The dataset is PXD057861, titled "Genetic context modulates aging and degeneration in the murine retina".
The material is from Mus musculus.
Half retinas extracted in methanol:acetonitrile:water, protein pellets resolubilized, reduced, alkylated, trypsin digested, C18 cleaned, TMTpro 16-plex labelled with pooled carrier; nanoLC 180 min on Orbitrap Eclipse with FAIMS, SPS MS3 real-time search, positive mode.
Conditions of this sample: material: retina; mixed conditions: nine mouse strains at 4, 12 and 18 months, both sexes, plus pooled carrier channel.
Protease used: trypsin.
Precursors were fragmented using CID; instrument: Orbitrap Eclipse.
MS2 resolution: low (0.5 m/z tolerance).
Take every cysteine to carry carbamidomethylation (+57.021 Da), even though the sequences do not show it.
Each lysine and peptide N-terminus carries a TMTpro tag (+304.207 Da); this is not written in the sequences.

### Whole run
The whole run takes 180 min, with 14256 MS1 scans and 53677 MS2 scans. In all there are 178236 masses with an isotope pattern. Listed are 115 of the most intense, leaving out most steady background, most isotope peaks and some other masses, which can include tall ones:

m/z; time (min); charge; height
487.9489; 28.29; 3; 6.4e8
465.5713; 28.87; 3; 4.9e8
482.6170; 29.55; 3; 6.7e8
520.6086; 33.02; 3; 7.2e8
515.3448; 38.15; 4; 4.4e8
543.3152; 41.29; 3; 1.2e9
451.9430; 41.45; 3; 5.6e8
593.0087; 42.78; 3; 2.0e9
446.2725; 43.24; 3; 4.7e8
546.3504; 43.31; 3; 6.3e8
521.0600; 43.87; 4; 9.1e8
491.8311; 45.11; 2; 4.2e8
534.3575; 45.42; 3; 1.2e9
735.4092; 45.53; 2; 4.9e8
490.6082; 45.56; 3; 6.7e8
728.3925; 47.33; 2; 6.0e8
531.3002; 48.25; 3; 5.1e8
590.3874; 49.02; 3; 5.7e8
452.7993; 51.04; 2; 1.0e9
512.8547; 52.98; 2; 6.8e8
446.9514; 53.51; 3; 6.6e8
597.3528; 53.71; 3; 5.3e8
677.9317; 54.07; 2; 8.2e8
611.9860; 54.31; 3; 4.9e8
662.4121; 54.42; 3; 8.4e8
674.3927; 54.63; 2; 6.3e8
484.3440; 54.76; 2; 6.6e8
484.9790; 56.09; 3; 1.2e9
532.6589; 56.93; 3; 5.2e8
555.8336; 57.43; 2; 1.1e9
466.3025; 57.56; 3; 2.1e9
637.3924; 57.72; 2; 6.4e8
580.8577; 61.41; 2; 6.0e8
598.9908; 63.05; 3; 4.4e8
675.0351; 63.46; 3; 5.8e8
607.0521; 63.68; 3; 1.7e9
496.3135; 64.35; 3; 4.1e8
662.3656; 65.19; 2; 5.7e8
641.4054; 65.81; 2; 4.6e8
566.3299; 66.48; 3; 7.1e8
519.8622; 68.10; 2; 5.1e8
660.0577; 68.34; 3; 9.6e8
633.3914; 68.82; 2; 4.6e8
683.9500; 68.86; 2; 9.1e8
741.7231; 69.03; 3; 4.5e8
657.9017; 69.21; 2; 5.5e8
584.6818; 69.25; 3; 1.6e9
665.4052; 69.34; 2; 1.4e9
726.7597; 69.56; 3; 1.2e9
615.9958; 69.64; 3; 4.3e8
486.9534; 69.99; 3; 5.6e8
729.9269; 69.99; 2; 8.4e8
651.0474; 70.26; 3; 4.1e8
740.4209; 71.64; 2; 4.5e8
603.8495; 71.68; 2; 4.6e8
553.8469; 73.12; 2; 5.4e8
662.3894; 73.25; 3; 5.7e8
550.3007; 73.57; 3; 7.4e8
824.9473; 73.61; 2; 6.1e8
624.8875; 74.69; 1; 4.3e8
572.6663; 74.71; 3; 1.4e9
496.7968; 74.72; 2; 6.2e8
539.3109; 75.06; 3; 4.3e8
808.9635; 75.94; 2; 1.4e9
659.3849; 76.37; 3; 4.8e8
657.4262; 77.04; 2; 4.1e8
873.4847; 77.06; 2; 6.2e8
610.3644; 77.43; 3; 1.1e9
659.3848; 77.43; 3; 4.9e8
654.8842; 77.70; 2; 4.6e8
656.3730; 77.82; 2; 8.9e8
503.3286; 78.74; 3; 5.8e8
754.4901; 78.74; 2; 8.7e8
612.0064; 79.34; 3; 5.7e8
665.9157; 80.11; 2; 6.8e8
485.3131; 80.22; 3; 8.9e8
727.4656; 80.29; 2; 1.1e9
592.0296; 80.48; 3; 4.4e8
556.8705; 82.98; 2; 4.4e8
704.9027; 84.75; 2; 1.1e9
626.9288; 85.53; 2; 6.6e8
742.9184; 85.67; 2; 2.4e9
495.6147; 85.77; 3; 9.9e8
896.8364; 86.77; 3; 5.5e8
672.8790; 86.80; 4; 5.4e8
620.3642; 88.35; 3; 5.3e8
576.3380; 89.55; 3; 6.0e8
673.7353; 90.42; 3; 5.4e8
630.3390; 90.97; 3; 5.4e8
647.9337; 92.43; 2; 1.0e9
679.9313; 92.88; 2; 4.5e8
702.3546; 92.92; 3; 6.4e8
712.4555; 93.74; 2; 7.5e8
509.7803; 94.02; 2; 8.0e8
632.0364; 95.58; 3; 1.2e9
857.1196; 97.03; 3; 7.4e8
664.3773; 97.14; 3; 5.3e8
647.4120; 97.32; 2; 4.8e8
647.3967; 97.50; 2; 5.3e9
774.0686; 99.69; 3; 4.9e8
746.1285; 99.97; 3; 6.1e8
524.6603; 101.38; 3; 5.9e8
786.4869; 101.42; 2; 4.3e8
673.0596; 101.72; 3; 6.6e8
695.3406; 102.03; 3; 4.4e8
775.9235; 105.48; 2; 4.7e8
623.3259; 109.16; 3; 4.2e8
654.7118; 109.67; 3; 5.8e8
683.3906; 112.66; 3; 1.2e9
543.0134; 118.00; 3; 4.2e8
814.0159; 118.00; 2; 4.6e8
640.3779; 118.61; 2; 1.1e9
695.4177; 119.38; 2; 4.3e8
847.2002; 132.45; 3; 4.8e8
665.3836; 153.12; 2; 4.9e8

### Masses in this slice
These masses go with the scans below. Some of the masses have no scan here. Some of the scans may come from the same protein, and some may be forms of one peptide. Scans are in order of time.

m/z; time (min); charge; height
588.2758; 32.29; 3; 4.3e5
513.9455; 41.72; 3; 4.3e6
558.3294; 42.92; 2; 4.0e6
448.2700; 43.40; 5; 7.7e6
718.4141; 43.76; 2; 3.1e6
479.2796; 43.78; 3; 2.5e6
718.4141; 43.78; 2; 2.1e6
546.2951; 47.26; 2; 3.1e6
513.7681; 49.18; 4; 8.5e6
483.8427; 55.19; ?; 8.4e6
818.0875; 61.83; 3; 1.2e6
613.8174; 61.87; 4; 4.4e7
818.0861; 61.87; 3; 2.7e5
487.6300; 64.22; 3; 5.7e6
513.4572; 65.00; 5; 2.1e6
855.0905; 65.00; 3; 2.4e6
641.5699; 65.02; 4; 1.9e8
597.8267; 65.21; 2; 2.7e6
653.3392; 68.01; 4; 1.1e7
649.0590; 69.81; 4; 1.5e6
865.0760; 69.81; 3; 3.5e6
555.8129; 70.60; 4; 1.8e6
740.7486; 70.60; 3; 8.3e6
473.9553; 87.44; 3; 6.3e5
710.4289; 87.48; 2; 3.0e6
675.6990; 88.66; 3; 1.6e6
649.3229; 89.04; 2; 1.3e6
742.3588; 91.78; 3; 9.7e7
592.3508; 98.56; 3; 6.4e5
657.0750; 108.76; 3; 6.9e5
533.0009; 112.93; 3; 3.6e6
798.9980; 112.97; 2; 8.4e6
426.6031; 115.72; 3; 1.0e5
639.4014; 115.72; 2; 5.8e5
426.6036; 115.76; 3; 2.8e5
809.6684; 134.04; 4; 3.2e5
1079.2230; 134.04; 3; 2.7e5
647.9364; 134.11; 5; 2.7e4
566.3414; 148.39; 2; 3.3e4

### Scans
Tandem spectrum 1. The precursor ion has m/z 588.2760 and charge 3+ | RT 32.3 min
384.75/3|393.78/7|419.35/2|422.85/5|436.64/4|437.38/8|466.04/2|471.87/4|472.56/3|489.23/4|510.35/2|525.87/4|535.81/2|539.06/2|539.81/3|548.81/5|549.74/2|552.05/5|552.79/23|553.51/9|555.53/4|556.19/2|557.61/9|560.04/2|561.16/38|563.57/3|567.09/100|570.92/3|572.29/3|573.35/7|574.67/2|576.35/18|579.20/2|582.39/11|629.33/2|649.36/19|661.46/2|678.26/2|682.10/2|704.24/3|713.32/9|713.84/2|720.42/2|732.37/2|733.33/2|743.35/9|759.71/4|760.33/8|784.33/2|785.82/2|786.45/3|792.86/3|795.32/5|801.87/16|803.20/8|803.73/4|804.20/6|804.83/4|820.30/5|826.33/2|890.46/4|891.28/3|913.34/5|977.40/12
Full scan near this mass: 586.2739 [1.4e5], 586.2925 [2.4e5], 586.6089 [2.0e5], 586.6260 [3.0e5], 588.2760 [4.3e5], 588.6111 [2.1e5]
Possible identities:
* NTEHSM(+15.99)NYQYR (confidence 0.99)
Fragment assignments:
419.35,b1
437.38,b5²⁺
489.23,y7²⁺
557.61,y8²⁺
582.39,parent-H2O³⁺
629.33,y4
649.36,b3 or b8²⁺
713.32,b9²⁺
743.35,y5
786.45,b4
890.46,y6
891.28,y6 M+1
977.40,y7

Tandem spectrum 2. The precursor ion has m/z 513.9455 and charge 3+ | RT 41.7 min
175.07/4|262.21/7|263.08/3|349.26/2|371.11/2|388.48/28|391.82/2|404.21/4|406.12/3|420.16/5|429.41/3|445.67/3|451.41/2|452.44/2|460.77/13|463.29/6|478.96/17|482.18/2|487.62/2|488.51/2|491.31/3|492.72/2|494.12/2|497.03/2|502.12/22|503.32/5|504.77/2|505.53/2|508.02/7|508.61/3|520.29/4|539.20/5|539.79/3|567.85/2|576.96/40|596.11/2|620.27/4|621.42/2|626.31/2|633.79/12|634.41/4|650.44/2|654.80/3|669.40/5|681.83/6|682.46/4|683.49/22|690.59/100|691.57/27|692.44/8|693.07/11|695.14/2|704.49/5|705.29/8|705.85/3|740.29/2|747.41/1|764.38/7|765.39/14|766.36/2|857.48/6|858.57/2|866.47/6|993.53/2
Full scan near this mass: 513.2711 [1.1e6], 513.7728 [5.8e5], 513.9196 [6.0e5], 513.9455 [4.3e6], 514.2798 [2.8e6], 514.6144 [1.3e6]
Possible identities:
* VSERNFDNVR (confidence 0.99)
Fragment assignments:
175.07,y1
388.48,y3
404.21,b1
460.77,y7²⁺
463.29,a2
491.31,b2
576.96,b7²⁺
620.27,b3
621.42,b3 M+1
633.79,b8²⁺
650.44,y5
683.49,b9²⁺
764.38,y6

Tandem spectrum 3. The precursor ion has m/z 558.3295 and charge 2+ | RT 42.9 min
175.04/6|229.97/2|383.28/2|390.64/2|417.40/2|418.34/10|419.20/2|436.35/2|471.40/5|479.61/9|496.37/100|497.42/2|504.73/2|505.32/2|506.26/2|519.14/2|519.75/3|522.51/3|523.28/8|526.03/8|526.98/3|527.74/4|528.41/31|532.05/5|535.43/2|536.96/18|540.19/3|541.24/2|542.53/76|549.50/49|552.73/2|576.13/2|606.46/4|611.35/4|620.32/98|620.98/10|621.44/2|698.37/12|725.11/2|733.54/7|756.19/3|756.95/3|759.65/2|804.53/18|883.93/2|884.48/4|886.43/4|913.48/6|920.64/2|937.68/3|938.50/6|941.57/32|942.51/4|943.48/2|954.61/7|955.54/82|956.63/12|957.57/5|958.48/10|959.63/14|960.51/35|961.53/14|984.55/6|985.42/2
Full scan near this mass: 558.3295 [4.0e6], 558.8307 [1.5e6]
Possible identities:
* SVELAHR (confidence 0.70)
Fragment assignments:
175.04,y1
383.28,y3
496.37,y4
497.42,y4 M+1
549.50,parent-H2O²⁺
620.32,b3
733.54,b4
804.53,b5
941.57,b6
942.51,b6 M+1

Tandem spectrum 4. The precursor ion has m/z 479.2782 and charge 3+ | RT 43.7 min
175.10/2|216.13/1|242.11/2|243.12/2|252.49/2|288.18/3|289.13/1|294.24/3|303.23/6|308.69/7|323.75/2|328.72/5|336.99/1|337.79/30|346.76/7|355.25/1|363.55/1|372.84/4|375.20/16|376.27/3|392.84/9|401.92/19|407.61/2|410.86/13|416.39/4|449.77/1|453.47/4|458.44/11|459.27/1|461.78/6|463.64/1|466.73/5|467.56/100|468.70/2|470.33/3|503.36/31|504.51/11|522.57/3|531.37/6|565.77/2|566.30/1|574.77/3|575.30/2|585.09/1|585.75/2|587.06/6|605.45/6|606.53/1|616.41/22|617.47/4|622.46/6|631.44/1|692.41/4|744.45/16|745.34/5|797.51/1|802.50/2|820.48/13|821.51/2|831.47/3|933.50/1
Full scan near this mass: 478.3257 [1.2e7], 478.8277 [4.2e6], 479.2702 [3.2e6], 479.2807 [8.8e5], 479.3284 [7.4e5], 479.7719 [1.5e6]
Possible identities:
* AQTSQIQSIR (confidence 0.99)
Fragment assignments:
175.10,y1
288.18,y2
308.69,y5²⁺
372.84,y6²⁺
375.20,y3
401.92,b5-H2O²⁺
410.86,b5²⁺
416.39,y7²⁺
458.44,b6-H2O²⁺ or y8-NH3²⁺
466.73,y8²⁺
467.56,b6²⁺
503.36,y4
504.51,y4 M+1
574.77,b8²⁺
605.45,b3
606.53,b3 M+1
616.41,y5
617.47,y5 M+1
622.46,b9-H2O²⁺
692.41,b4
744.45,y6
745.34,y6 M+1
820.48,b5
821.51,b5 M+1
831.47,y7

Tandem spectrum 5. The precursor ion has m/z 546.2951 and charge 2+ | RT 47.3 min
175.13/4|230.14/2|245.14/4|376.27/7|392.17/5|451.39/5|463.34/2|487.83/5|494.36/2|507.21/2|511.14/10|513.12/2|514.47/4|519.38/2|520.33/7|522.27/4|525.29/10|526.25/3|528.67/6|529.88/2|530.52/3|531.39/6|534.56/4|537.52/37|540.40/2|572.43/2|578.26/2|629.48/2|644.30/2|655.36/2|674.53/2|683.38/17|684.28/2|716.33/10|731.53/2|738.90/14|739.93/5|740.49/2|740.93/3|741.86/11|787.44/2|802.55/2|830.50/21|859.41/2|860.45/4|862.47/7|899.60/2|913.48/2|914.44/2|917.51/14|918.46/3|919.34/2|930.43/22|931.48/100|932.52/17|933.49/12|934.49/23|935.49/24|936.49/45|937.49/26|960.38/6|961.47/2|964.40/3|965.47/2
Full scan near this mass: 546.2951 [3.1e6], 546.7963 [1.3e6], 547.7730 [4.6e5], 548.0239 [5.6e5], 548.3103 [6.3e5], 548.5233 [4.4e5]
Possible identities:
* ASGYFSR (confidence 0.99)
Fragment assignments:
175.13,y1
245.14,y2-NH3
376.27,b1
392.17,y3-NH3
463.34,b2
520.33,b3
537.52,parent-H2O²⁺
572.43,y4
655.36,a4
683.38,b4
684.28,b4 M+1
716.33,y6
830.50,b5
899.60,b6-H2O
917.51,b6
918.46,b6 M+1

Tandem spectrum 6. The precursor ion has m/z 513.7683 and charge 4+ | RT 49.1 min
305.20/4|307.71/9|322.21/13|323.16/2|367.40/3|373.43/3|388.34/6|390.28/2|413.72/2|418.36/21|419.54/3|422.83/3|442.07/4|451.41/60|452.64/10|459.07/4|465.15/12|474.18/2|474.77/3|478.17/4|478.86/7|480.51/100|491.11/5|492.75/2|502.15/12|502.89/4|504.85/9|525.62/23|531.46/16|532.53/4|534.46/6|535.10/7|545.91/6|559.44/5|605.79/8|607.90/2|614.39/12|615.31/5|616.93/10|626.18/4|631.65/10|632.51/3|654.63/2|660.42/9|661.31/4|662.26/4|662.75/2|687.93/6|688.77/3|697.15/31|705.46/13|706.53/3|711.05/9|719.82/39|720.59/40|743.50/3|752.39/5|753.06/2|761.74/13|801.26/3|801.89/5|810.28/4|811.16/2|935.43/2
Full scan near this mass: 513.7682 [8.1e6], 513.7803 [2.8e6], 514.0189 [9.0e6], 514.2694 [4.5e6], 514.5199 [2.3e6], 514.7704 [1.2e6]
Possible identities:
* ILECDHHGGDYK (confidence 0.99)
Fragment assignments:
307.71,y2²⁺
418.36,b1
419.54,b1 M+1
451.41,y1
465.15,y9³⁺
480.51,b10³⁺
531.46,b2
532.53,b2 M+1
559.44,y7²⁺
614.39,y2
615.31,y2 M+1
616.93,y8²⁺
660.42,b3
661.31,b3 M+1
697.15,y9²⁺
711.05,b10-H2O²⁺
719.82,b10²⁺
761.74,y10²⁺
935.43,b5

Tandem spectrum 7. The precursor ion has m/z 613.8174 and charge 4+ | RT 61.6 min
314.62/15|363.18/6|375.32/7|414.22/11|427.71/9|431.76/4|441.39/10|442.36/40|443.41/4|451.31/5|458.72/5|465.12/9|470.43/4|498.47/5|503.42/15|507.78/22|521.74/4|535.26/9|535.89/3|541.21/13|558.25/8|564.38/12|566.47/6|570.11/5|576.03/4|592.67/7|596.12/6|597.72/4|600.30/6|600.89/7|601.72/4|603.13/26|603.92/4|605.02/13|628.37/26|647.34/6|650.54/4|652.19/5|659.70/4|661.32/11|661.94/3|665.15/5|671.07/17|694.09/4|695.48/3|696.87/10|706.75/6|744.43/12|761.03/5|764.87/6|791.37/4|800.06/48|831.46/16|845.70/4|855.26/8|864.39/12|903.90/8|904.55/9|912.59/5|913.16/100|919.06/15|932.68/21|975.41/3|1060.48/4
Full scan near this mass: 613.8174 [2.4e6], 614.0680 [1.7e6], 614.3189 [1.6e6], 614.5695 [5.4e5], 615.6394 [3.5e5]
Compared with scan 4, this peptide measures about 1016.43 Da heavier. Recurring here: scan 4's y3, y4, y6 and y7. Shifted by that mass, divided by the ion's charge: that scan's b5²⁺ to 919.06 (b13²⁺ here).
Possible identities:
* HWPEWGSHAQTSQIQSIR (confidence 0.99)
Fragment assignments:
314.62,b2²⁺
375.32,y3
414.22,a1
427.71,b4²⁺
442.36,b1
443.41,b1 M+1
465.12,b9³⁺
503.42,y4
507.78,b10³⁺
566.47,y10²⁺
628.37,b2
661.32,b8²⁺
671.07,y17³⁺
696.87,b9²⁺
744.43,y6
761.03,b10²⁺
800.06,y14²⁺
831.46,y7
864.39,y15²⁺
913.16,y16²⁺
919.06,b13²⁺
932.68,y8
1060.48,y9

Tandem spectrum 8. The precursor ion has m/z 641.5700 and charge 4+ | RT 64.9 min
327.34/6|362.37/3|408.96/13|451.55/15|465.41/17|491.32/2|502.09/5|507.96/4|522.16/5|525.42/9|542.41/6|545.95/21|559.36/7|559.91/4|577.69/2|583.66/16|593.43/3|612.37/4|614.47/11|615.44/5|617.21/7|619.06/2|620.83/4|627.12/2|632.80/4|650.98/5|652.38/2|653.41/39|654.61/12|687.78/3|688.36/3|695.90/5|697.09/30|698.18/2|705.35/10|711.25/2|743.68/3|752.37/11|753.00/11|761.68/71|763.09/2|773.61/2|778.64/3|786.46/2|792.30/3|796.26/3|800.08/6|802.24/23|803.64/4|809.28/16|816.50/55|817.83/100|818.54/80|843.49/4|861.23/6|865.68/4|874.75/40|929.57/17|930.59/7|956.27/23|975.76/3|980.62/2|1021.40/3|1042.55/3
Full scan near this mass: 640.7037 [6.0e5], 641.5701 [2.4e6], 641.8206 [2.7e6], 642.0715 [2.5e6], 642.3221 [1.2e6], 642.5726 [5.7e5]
Relative to scan 6, this peptide measures about 511.21 Da heavier. Shared peaks include scan 6's y1, y2, y7²⁺, y9²⁺ and y10²⁺. Shifted by that mass, divided by the ion's charge: that scan's b1 to 929.57 (b5 here), b10²⁺ to 975.76 (b14²⁺ here).
Possible identities:
* GYQYILECDHHGGDYK (confidence 0.99)
Fragment assignments:
362.37,b1
408.96,b4²⁺
451.55,y1
525.42,b2
545.95,y11³⁺
559.36,y7²⁺
583.66,y12³⁺
614.47,y2
615.44,y2 M+1
653.41,b3
697.09,y9²⁺
705.35,b15³⁺
752.37,y10-H2O²⁺
761.68,y10²⁺
786.46,y4
816.50,b4
817.83,y11²⁺
843.49,y5
874.75,y12²⁺
929.57,b5
930.59,b5 M+1
956.27,y13²⁺
975.76,b14²⁺
980.62,y6

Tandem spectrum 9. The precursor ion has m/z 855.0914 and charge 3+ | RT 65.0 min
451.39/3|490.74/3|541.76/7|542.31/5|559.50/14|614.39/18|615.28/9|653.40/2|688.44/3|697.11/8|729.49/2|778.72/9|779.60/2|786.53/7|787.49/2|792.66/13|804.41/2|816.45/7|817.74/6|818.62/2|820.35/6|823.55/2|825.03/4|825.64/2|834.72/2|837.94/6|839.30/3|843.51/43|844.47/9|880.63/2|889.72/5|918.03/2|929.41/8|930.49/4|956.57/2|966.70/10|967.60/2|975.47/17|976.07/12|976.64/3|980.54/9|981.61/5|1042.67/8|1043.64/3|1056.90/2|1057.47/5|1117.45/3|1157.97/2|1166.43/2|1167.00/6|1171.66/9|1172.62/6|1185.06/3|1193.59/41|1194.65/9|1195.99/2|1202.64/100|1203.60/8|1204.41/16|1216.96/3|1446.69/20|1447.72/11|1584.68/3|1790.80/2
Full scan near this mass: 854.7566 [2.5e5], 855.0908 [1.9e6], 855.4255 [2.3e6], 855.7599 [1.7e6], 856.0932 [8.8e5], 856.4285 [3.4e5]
Same neutral mass as scan 8, at another charge and at about the same time. The peaks in common include that scan's b14²⁺, y1, y2, y4, y5, y6, y7²⁺ and y9²⁺.
Possible identities:
* GYQYILECDHHGGDYK (confidence 0.99)
Fragment assignments:
451.39,y1
490.74,y6²⁺
559.50,y7²⁺
614.39,y2
615.28,y2 M+1
653.40,b3
697.11,y9²⁺
729.49,y3
786.53,y4
787.49,y4 M+1
792.66,b10²⁺
816.45,b4
843.51,y5
844.47,y5 M+1
918.03,b13²⁺
929.41,b5
930.49,b5 M+1
966.70,b14-H2O²⁺
975.47,b14²⁺
980.54,y6
981.61,y6 M+1
1042.67,b6
1043.64,b6 M+1
1056.90,b15²⁺
1117.45,y7
1171.66,b7
1172.62,b7 M+1
1446.69,b9
1447.72,b9 M+1

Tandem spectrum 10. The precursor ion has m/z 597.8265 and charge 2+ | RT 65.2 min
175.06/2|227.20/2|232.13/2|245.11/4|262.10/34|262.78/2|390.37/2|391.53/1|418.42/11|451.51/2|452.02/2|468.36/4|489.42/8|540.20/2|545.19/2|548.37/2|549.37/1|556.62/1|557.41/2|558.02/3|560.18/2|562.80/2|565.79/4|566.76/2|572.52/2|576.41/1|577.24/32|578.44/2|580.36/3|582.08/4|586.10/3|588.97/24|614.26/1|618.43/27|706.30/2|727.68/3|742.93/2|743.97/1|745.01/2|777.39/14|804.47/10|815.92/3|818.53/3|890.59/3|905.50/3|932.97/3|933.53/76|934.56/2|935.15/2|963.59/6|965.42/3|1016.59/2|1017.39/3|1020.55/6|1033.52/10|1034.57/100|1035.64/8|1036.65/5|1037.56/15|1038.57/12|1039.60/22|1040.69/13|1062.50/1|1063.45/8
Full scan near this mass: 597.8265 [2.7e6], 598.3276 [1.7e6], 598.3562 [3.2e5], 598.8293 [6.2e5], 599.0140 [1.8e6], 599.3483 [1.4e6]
Possible identities:
* LAEWESR (confidence 0.99)
Fragment assignments:
245.11,y2-NH3
262.10,y2
390.37,a1
418.42,b1
489.42,b2
577.24,y4
578.44,y4 M+1
588.97,parent-H2O²⁺
618.43,b3
706.30,y5
777.39,y6
804.47,b4
905.50,a5
933.53,b5
934.56,b5 M+1
1020.55,b6

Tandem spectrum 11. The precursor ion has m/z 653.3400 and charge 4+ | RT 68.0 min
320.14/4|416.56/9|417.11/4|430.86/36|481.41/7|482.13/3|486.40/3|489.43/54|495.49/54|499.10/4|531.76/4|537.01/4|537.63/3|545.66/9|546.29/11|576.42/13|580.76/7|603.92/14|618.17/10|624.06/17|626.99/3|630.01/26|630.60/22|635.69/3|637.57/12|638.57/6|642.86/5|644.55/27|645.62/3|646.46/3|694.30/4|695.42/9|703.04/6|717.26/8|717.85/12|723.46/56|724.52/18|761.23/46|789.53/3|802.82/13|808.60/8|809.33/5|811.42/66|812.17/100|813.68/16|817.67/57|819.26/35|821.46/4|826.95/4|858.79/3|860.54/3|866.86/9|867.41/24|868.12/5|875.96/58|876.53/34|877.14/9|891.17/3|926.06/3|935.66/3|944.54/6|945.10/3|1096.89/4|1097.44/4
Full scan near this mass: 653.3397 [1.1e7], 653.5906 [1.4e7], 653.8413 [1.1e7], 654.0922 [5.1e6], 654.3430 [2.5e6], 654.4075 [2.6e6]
Possible identities: no peptide assigned

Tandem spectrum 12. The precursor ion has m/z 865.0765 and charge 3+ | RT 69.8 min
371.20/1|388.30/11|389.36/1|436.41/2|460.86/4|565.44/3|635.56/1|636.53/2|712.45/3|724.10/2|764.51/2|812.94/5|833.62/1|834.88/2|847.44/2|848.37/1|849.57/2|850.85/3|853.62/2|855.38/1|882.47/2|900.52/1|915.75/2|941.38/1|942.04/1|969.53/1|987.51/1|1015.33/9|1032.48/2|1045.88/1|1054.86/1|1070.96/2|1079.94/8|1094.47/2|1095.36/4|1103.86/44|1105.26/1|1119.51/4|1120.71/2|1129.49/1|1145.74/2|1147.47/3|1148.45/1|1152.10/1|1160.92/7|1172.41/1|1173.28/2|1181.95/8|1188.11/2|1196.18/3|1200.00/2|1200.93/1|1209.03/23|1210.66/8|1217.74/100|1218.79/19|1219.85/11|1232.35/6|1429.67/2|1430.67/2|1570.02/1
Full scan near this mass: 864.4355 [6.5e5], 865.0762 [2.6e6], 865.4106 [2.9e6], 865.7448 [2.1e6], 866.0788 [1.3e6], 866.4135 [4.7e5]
Compared with scan 2, this peptide measures about 1053.39 Da heavier. Recurring here: that scan's y3 and y7²⁺. Shifted by that mass, divided by the ion's charge: that scan's b7²⁺ to 1103.86 (b16²⁺ here), b8²⁺ to 1160.92 (b17²⁺ here).
Possible identities:
* MEFTSSCPNVSERNFDNVR (confidence 0.99)
Fragment assignments:
388.30,y3
389.36,y3 M+1
460.86,y7²⁺
565.44,b2
712.45,b3
847.44,y14²⁺
1015.33,y17²⁺
1079.94,y18²⁺
1094.47,b16-H2O²⁺
1103.86,b16²⁺
1147.47,b7
1148.45,b7 M+1
1160.92,b17²⁺
1217.74,y10-H2O
1218.79,y10-H2O M+1

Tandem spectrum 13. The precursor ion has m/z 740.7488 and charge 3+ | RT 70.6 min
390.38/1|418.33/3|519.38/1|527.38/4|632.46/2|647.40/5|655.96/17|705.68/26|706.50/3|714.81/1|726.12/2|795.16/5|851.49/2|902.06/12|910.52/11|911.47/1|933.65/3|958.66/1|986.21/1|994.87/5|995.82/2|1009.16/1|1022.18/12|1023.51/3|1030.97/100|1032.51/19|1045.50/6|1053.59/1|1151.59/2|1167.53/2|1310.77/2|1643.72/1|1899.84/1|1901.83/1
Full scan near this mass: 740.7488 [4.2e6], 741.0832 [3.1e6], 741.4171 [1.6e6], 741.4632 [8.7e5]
Possible identities:
* ITIYDQENFQGKR (confidence 0.99)
Fragment assignments:
418.33,b1
519.38,b2
527.38,y6²⁺
632.46,b3
655.96,y8²⁺
705.68,b9-H2O²⁺
795.16,y10²⁺
902.06,y12²⁺
910.52,b5
911.47,b5 M+1
1023.51,b12²⁺
1053.59,y6
1167.53,b7
1310.77,y8

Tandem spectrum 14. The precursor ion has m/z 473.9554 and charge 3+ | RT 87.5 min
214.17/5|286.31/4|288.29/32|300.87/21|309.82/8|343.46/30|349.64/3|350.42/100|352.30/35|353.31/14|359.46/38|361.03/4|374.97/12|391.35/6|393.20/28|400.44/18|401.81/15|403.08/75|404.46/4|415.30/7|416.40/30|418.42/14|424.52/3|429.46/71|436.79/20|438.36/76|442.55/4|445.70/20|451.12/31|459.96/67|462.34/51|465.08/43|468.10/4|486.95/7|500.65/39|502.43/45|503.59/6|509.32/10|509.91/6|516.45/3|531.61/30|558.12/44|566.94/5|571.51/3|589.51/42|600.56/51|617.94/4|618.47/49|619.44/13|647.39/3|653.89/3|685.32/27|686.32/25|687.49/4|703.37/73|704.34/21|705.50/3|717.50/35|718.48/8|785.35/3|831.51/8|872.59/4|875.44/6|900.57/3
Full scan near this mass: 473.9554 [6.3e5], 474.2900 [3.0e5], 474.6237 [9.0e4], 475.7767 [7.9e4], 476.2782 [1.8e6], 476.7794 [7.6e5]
Possible identities:
* IISVNSVDLR (confidence 0.99)
Fragment assignments:
288.29,y2
309.82,b3²⁺
352.30,y6²⁺
401.81,y7²⁺
403.08,y3
416.40,b5²⁺
418.42,b1
445.70,y8²⁺
451.12,b6-H2O²⁺
459.96,b6²⁺
500.65,b7-H2O²⁺
502.43,y4
509.32,b7²⁺
531.61,b2
558.12,b8-H2O²⁺
566.94,b8²⁺
589.51,y5
618.47,b3
619.44,b3 M+1
703.37,y6
704.34,y6 M+1
717.50,b4
718.48,b4 M+1
831.51,b5
900.57,b6-H2O

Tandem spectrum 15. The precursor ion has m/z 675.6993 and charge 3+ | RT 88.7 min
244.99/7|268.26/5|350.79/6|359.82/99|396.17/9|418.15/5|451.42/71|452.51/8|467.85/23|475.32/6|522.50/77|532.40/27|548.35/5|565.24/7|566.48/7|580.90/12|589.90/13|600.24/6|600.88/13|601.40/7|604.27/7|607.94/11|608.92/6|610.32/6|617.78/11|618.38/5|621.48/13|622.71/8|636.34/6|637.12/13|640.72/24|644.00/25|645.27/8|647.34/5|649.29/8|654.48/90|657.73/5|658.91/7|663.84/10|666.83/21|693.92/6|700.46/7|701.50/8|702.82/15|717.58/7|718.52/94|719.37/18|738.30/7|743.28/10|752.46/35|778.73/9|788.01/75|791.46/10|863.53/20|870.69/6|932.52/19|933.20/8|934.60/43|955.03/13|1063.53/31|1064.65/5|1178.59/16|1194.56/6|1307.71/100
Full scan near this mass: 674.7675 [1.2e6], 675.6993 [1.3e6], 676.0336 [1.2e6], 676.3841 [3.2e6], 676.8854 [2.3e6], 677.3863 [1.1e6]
Possible identities:
* GLSDWAEDEPVAK (confidence 0.99)
Fragment assignments:
359.82,y4²⁺
451.42,y1
452.51,y1 M+1
467.85,b6²⁺
475.32,b2
522.50,y2
532.40,b7²⁺
580.90,b8-H2O²⁺
589.90,b8²⁺
621.48,y3
654.48,b9²⁺
693.92,b10-H2O²⁺
700.46,y4-H2O
701.50,y4-NH3
702.82,b10²⁺
718.52,y4
719.37,y4 M+1
752.46,b11²⁺
788.01,b12²⁺
863.53,b5
934.60,b6
1063.53,b7
1064.65,b7 M+1
1178.59,b8
1307.71,b9

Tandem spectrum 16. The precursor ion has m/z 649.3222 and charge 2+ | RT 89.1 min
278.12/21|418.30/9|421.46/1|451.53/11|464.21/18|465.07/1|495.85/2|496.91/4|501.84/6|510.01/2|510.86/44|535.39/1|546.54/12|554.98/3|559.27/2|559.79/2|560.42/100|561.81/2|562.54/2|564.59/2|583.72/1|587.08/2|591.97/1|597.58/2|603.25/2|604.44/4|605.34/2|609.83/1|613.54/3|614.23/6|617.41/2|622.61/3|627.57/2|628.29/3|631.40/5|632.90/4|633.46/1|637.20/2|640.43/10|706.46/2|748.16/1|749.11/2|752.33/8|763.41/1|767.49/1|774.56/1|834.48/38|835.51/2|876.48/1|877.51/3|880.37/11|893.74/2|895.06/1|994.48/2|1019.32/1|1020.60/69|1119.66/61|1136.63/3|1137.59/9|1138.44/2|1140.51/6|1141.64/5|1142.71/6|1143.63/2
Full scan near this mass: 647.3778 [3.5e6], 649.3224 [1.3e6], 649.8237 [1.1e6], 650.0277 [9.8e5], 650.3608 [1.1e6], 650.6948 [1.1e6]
Possible identities:
* IQCGAWVC (confidence 0.99)
Fragment assignments:
278.12,y2
418.30,b1
464.21,y3
465.07,y3 M+1
546.54,b2
640.43,parent-H2O²⁺
752.33,y6
834.48,b5
835.51,b5 M+1
880.37,y7
1020.60,b6
1119.66,b7

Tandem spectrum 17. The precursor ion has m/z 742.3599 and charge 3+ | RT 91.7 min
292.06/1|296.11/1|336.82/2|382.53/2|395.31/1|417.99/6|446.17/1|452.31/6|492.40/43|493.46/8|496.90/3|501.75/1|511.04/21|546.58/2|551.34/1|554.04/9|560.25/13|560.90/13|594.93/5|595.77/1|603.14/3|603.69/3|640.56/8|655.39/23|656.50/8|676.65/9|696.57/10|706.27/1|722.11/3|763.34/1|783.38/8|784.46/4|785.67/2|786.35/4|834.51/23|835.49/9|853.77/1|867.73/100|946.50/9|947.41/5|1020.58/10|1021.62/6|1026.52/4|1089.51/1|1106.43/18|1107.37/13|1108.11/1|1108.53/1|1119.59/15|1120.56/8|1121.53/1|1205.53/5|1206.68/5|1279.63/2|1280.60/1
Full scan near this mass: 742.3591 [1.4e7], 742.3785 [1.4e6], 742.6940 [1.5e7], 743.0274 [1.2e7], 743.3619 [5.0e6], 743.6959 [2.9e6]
Against scan 16, this peptide measures about 927.43 Da heavier. Shared peaks include scan 16's b2, b5, b6 and b7. Moved by the same mass: that scan's y2 to 1205.53 (y9 here).
Possible identities:
* IQCGAWVCYQYPGYR (confidence 0.99)
Fragment assignments:
492.40,y4
493.46,y4 M+1
511.04,b6²⁺
546.58,b2
554.04,y8²⁺
560.25,b7²⁺
640.56,b8²⁺
655.39,y5
656.50,y5 M+1
696.57,y10²⁺
722.11,b9²⁺
783.38,y6
784.46,y6 M+1
834.51,b5
835.49,b5 M+1
867.73,b11²⁺
946.50,y7
947.41,y7 M+1
1020.58,b6
1021.62,b6 M+1
1106.43,y8
1107.37,y8 M+1
1119.59,b7
1120.56,b7 M+1
1205.53,y9
1279.63,b8
1280.60,b8 M+1

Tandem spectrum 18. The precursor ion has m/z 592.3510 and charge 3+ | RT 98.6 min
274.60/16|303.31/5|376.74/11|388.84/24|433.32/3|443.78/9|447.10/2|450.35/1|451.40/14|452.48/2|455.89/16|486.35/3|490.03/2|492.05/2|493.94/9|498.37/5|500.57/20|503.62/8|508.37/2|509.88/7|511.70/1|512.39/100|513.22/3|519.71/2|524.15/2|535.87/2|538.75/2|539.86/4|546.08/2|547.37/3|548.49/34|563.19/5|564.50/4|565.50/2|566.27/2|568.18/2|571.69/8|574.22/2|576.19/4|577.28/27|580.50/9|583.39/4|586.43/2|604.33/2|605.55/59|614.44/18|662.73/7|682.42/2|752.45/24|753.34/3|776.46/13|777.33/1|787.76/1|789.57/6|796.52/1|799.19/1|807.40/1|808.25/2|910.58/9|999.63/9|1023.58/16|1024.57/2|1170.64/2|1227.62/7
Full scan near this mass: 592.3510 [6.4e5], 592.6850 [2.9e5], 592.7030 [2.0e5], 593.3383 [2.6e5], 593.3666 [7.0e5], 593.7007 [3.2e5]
Possible identities:
* TLYNNLFGPK (confidence 0.99)
Fragment assignments:
303.31,y3²⁺
376.74,y4²⁺
451.40,y1
452.48,y1 M+1
455.89,b5²⁺
512.39,b6²⁺
547.37,y7²⁺
548.49,y2
605.55,y3
614.44,b8²⁺
752.45,y4
753.34,y4 M+1
910.58,b5
1023.58,b6
1024.57,b6 M+1
1227.62,b8

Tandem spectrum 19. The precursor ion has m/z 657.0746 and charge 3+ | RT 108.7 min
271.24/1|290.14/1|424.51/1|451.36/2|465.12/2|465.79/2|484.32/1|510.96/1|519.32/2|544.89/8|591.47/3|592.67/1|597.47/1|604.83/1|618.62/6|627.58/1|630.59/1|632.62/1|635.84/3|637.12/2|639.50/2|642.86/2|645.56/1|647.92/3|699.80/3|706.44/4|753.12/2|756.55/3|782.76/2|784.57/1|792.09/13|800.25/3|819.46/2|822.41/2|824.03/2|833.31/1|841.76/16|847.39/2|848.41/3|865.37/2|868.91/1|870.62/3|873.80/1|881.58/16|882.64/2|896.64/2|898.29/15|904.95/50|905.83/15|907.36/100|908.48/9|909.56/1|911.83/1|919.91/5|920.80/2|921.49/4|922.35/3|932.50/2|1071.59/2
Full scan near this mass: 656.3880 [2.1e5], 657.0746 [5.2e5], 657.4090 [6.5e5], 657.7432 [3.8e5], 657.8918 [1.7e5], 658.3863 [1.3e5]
Possible identities:
* CLQLLRPGGVLAVLR (confidence 0.99)
Fragment assignments:
544.89,b6²⁺
699.80,b10²⁺
706.44,b3
756.55,b11²⁺
792.09,b12²⁺
841.76,b13²⁺
881.58,y9
882.64,y9 M+1
898.29,b14²⁺
1071.59,b6-NH3

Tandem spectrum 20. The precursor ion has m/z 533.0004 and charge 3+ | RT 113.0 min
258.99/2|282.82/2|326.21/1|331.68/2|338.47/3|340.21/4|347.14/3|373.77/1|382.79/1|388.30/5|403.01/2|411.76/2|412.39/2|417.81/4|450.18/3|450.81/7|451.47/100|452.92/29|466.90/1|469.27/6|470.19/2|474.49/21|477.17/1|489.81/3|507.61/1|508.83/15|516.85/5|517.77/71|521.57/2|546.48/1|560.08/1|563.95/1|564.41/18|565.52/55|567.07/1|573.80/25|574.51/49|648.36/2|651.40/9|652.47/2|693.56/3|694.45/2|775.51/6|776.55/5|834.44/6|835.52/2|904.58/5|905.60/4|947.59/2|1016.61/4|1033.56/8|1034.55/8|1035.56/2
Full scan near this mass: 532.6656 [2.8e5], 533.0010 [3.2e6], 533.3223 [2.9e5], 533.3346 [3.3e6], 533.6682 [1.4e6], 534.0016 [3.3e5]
Possible identities:
* FIPLEELK (confidence 0.99)
Fragment assignments:
282.82,y2²⁺
388.30,b4²⁺
411.76,y4²⁺
451.47,y1
452.92,b5²⁺
516.85,y6²⁺
517.77,b6²⁺
564.41,y2
565.52,b2
573.80,b7²⁺ or y7²⁺
693.56,y3
775.51,b4
904.58,b5
905.60,b5 M+1
1033.56,b6

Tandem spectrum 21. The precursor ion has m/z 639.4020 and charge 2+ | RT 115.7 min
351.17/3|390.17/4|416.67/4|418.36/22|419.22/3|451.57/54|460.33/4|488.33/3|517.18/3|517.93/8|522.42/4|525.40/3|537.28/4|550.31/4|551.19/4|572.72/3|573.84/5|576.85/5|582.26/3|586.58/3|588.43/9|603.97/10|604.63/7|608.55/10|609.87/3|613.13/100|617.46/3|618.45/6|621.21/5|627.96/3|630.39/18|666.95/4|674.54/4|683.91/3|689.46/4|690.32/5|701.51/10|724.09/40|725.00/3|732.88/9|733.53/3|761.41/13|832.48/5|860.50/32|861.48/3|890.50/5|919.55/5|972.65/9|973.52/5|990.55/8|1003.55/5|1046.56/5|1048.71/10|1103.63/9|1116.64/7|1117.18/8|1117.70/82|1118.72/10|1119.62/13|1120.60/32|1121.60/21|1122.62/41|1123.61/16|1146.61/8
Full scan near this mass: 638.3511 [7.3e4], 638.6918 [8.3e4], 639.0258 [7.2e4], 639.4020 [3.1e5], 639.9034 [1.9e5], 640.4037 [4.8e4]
Possible identities:
* LVALMSAIR (confidence 0.99)
Fragment assignments:
418.36,b1
419.22,b1 M+1
588.43,b3
630.39,parent-H2O²⁺
690.32,y6
701.51,b4
761.41,y7
832.48,b5
860.50,y8
861.48,y8 M+1
919.55,b6
972.65,b7-H2O
973.52,b7-H2O M+1
990.55,b7
1103.63,b8

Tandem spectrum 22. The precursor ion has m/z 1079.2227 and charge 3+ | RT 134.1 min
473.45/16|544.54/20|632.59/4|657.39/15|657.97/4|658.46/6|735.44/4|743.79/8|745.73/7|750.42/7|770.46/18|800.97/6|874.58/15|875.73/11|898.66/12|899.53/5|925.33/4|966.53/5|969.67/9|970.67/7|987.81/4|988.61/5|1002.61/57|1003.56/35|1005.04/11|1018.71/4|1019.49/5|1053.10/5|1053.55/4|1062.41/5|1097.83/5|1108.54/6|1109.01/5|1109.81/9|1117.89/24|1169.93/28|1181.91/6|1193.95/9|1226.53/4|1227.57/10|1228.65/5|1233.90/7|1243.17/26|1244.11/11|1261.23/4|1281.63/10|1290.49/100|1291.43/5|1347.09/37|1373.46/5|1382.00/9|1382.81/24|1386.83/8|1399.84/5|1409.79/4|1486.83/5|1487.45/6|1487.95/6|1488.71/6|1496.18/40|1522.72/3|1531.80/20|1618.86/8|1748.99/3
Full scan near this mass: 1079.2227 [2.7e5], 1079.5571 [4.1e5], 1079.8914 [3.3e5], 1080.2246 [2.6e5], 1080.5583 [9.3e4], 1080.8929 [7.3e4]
Possible identities:
* LLTLEQPQGDSMMTCEQAQLLANLAR (confidence 0.99)
Fragment assignments:
473.45,y4
544.54,y5
632.59,b3
657.39,y6
745.73,b4
770.46,y7
874.58,b5
898.66,y8
899.53,y8 M+1
969.67,y9
970.67,y9 M+1
1002.61,b6
1003.56,b6 M+1
1005.04,y18²⁺
1097.83,y10
1108.54,y20-H2O²⁺
1117.89,y20²⁺
1169.93,b18²⁺
1181.91,y21²⁺
1226.53,y11
1227.57,b8
1228.65,b8 M+1
1233.90,b19²⁺
1290.49,b20²⁺
1347.09,b21²⁺
1382.00,b22²⁺ or b10-H2O
1386.83,y12
1399.84,b10
1409.79,y25²⁺
1486.83,b11
1487.95,y13
1496.18,b24²⁺
1618.86,y14
1748.99,b13

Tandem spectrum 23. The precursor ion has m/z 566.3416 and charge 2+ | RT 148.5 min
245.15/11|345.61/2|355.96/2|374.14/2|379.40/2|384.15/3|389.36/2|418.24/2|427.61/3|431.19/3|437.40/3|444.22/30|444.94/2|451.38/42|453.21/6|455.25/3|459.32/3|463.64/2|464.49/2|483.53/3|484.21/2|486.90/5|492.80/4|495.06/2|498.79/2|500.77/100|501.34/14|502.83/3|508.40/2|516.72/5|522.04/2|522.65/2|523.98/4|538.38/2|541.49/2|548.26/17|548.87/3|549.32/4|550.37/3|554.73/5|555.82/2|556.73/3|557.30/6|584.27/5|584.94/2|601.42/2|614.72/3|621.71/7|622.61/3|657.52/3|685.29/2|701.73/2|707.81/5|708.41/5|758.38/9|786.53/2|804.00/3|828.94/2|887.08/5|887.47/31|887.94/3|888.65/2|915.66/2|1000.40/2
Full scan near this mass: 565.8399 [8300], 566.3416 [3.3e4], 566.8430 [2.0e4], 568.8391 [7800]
Possible identities:
* GWPLELI (confidence 0.50)
* GWPLELL (confidence 0.50)
These differ only by I and L, which have the same mass.
Fragment assignments under the best match:
245.15,y2
374.14,y3
548.26,b2
557.30,parent-H2O²⁺
584.27,y5
758.38,b4
887.47,b5

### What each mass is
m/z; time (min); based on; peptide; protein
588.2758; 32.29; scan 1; NTEHSM(+15.99)NYQYR; Ilf3
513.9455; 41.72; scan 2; VSERNFDNVR; Cryba1
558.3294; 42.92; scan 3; SVELAHR (uncertain); Apob, if the peptide is right
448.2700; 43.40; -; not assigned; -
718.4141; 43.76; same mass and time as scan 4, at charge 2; AQTSQIQSIR; Cryba1
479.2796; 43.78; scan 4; AQTSQIQSIR; Cryba1
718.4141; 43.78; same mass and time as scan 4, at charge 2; AQTSQIQSIR; Cryba1
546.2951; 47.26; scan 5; ASGYFSR; Rbbp9
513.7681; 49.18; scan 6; ILECDHHGGDYK; Cryba1
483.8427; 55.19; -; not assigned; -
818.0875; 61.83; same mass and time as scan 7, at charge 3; HWPEWGSHAQTSQIQSIR; Cryba1
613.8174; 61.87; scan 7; HWPEWGSHAQTSQIQSIR; Cryba1
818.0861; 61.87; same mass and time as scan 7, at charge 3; HWPEWGSHAQTSQIQSIR; Cryba1
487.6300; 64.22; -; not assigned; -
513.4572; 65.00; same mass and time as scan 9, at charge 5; GYQYILECDHHGGDYK; Cryba1
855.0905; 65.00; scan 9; GYQYILECDHHGGDYK; Cryba1
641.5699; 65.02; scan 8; GYQYILECDHHGGDYK; Cryba1
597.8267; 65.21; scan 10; LAEWESR; Uqcrc1
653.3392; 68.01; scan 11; not assigned; -
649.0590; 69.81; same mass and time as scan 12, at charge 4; MEFTSSCPNVSERNFDNVR; Cryba1
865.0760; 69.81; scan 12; MEFTSSCPNVSERNFDNVR; Cryba1
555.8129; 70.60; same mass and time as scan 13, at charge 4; ITIYDQENFQGKR; Cryba1
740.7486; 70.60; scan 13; ITIYDQENFQGKR; Cryba1
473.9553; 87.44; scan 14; IISVNSVDLR; Dlg1
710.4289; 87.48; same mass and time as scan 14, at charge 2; IISVNSVDLR; Dlg1
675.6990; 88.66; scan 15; GLSDWAEDEPVAK; Aldh3a1
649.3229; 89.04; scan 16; IQCGAWVC; Cryba1
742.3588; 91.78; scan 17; IQCGAWVCYQYPGYR; Cryba1
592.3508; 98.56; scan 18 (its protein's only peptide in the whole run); TLYNNLFGPK; Trpm1 (rests on one peptide)
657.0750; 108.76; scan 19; CLQLLRPGGVLAVLR; Comtd1
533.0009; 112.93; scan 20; FIPLEELK; Thyn1
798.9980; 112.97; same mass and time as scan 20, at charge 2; FIPLEELK; Thyn1
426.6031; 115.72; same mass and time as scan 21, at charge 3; LVALMSAIR; Lta4h
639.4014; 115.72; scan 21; LVALMSAIR; Lta4h
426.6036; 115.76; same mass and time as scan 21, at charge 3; LVALMSAIR; Lta4h
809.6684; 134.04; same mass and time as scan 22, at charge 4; LLTLEQPQGDSMMTCEQAQLLANLAR; Comtd1
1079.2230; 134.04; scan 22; LLTLEQPQGDSMMTCEQAQLLANLAR; Comtd1
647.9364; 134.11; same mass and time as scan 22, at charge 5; LLTLEQPQGDSMMTCEQAQLLANLAR; Comtd1
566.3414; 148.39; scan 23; GWPLELI (I or L uncertain); Ilf3 (or a close relative)

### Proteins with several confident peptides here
- Scans 1 and 23: 2 peptides of Interleukin enhancer-binding factor 3 (Ilf3, Q9Z1X4). These scans cover residues 248-254 and 888-898 of its 898 residues. 1 of the peptides could also come from a close relative.
- Scans 2, 4, 6, 7, 8, 9, 12, 13, 16 and 17: 9 peptides of Beta-crystallin A1 (Cryba1, P02525). These scans cover residues 16-47 and 146-194 of its 198 residues.
- Scans 19 and 22: 2 peptides of Catechol O-methyltransferase domain-containing protein 1 (Comtd1, Q8BIG7). These scans cover residues 74-99 and 198-212 of its 262 residues.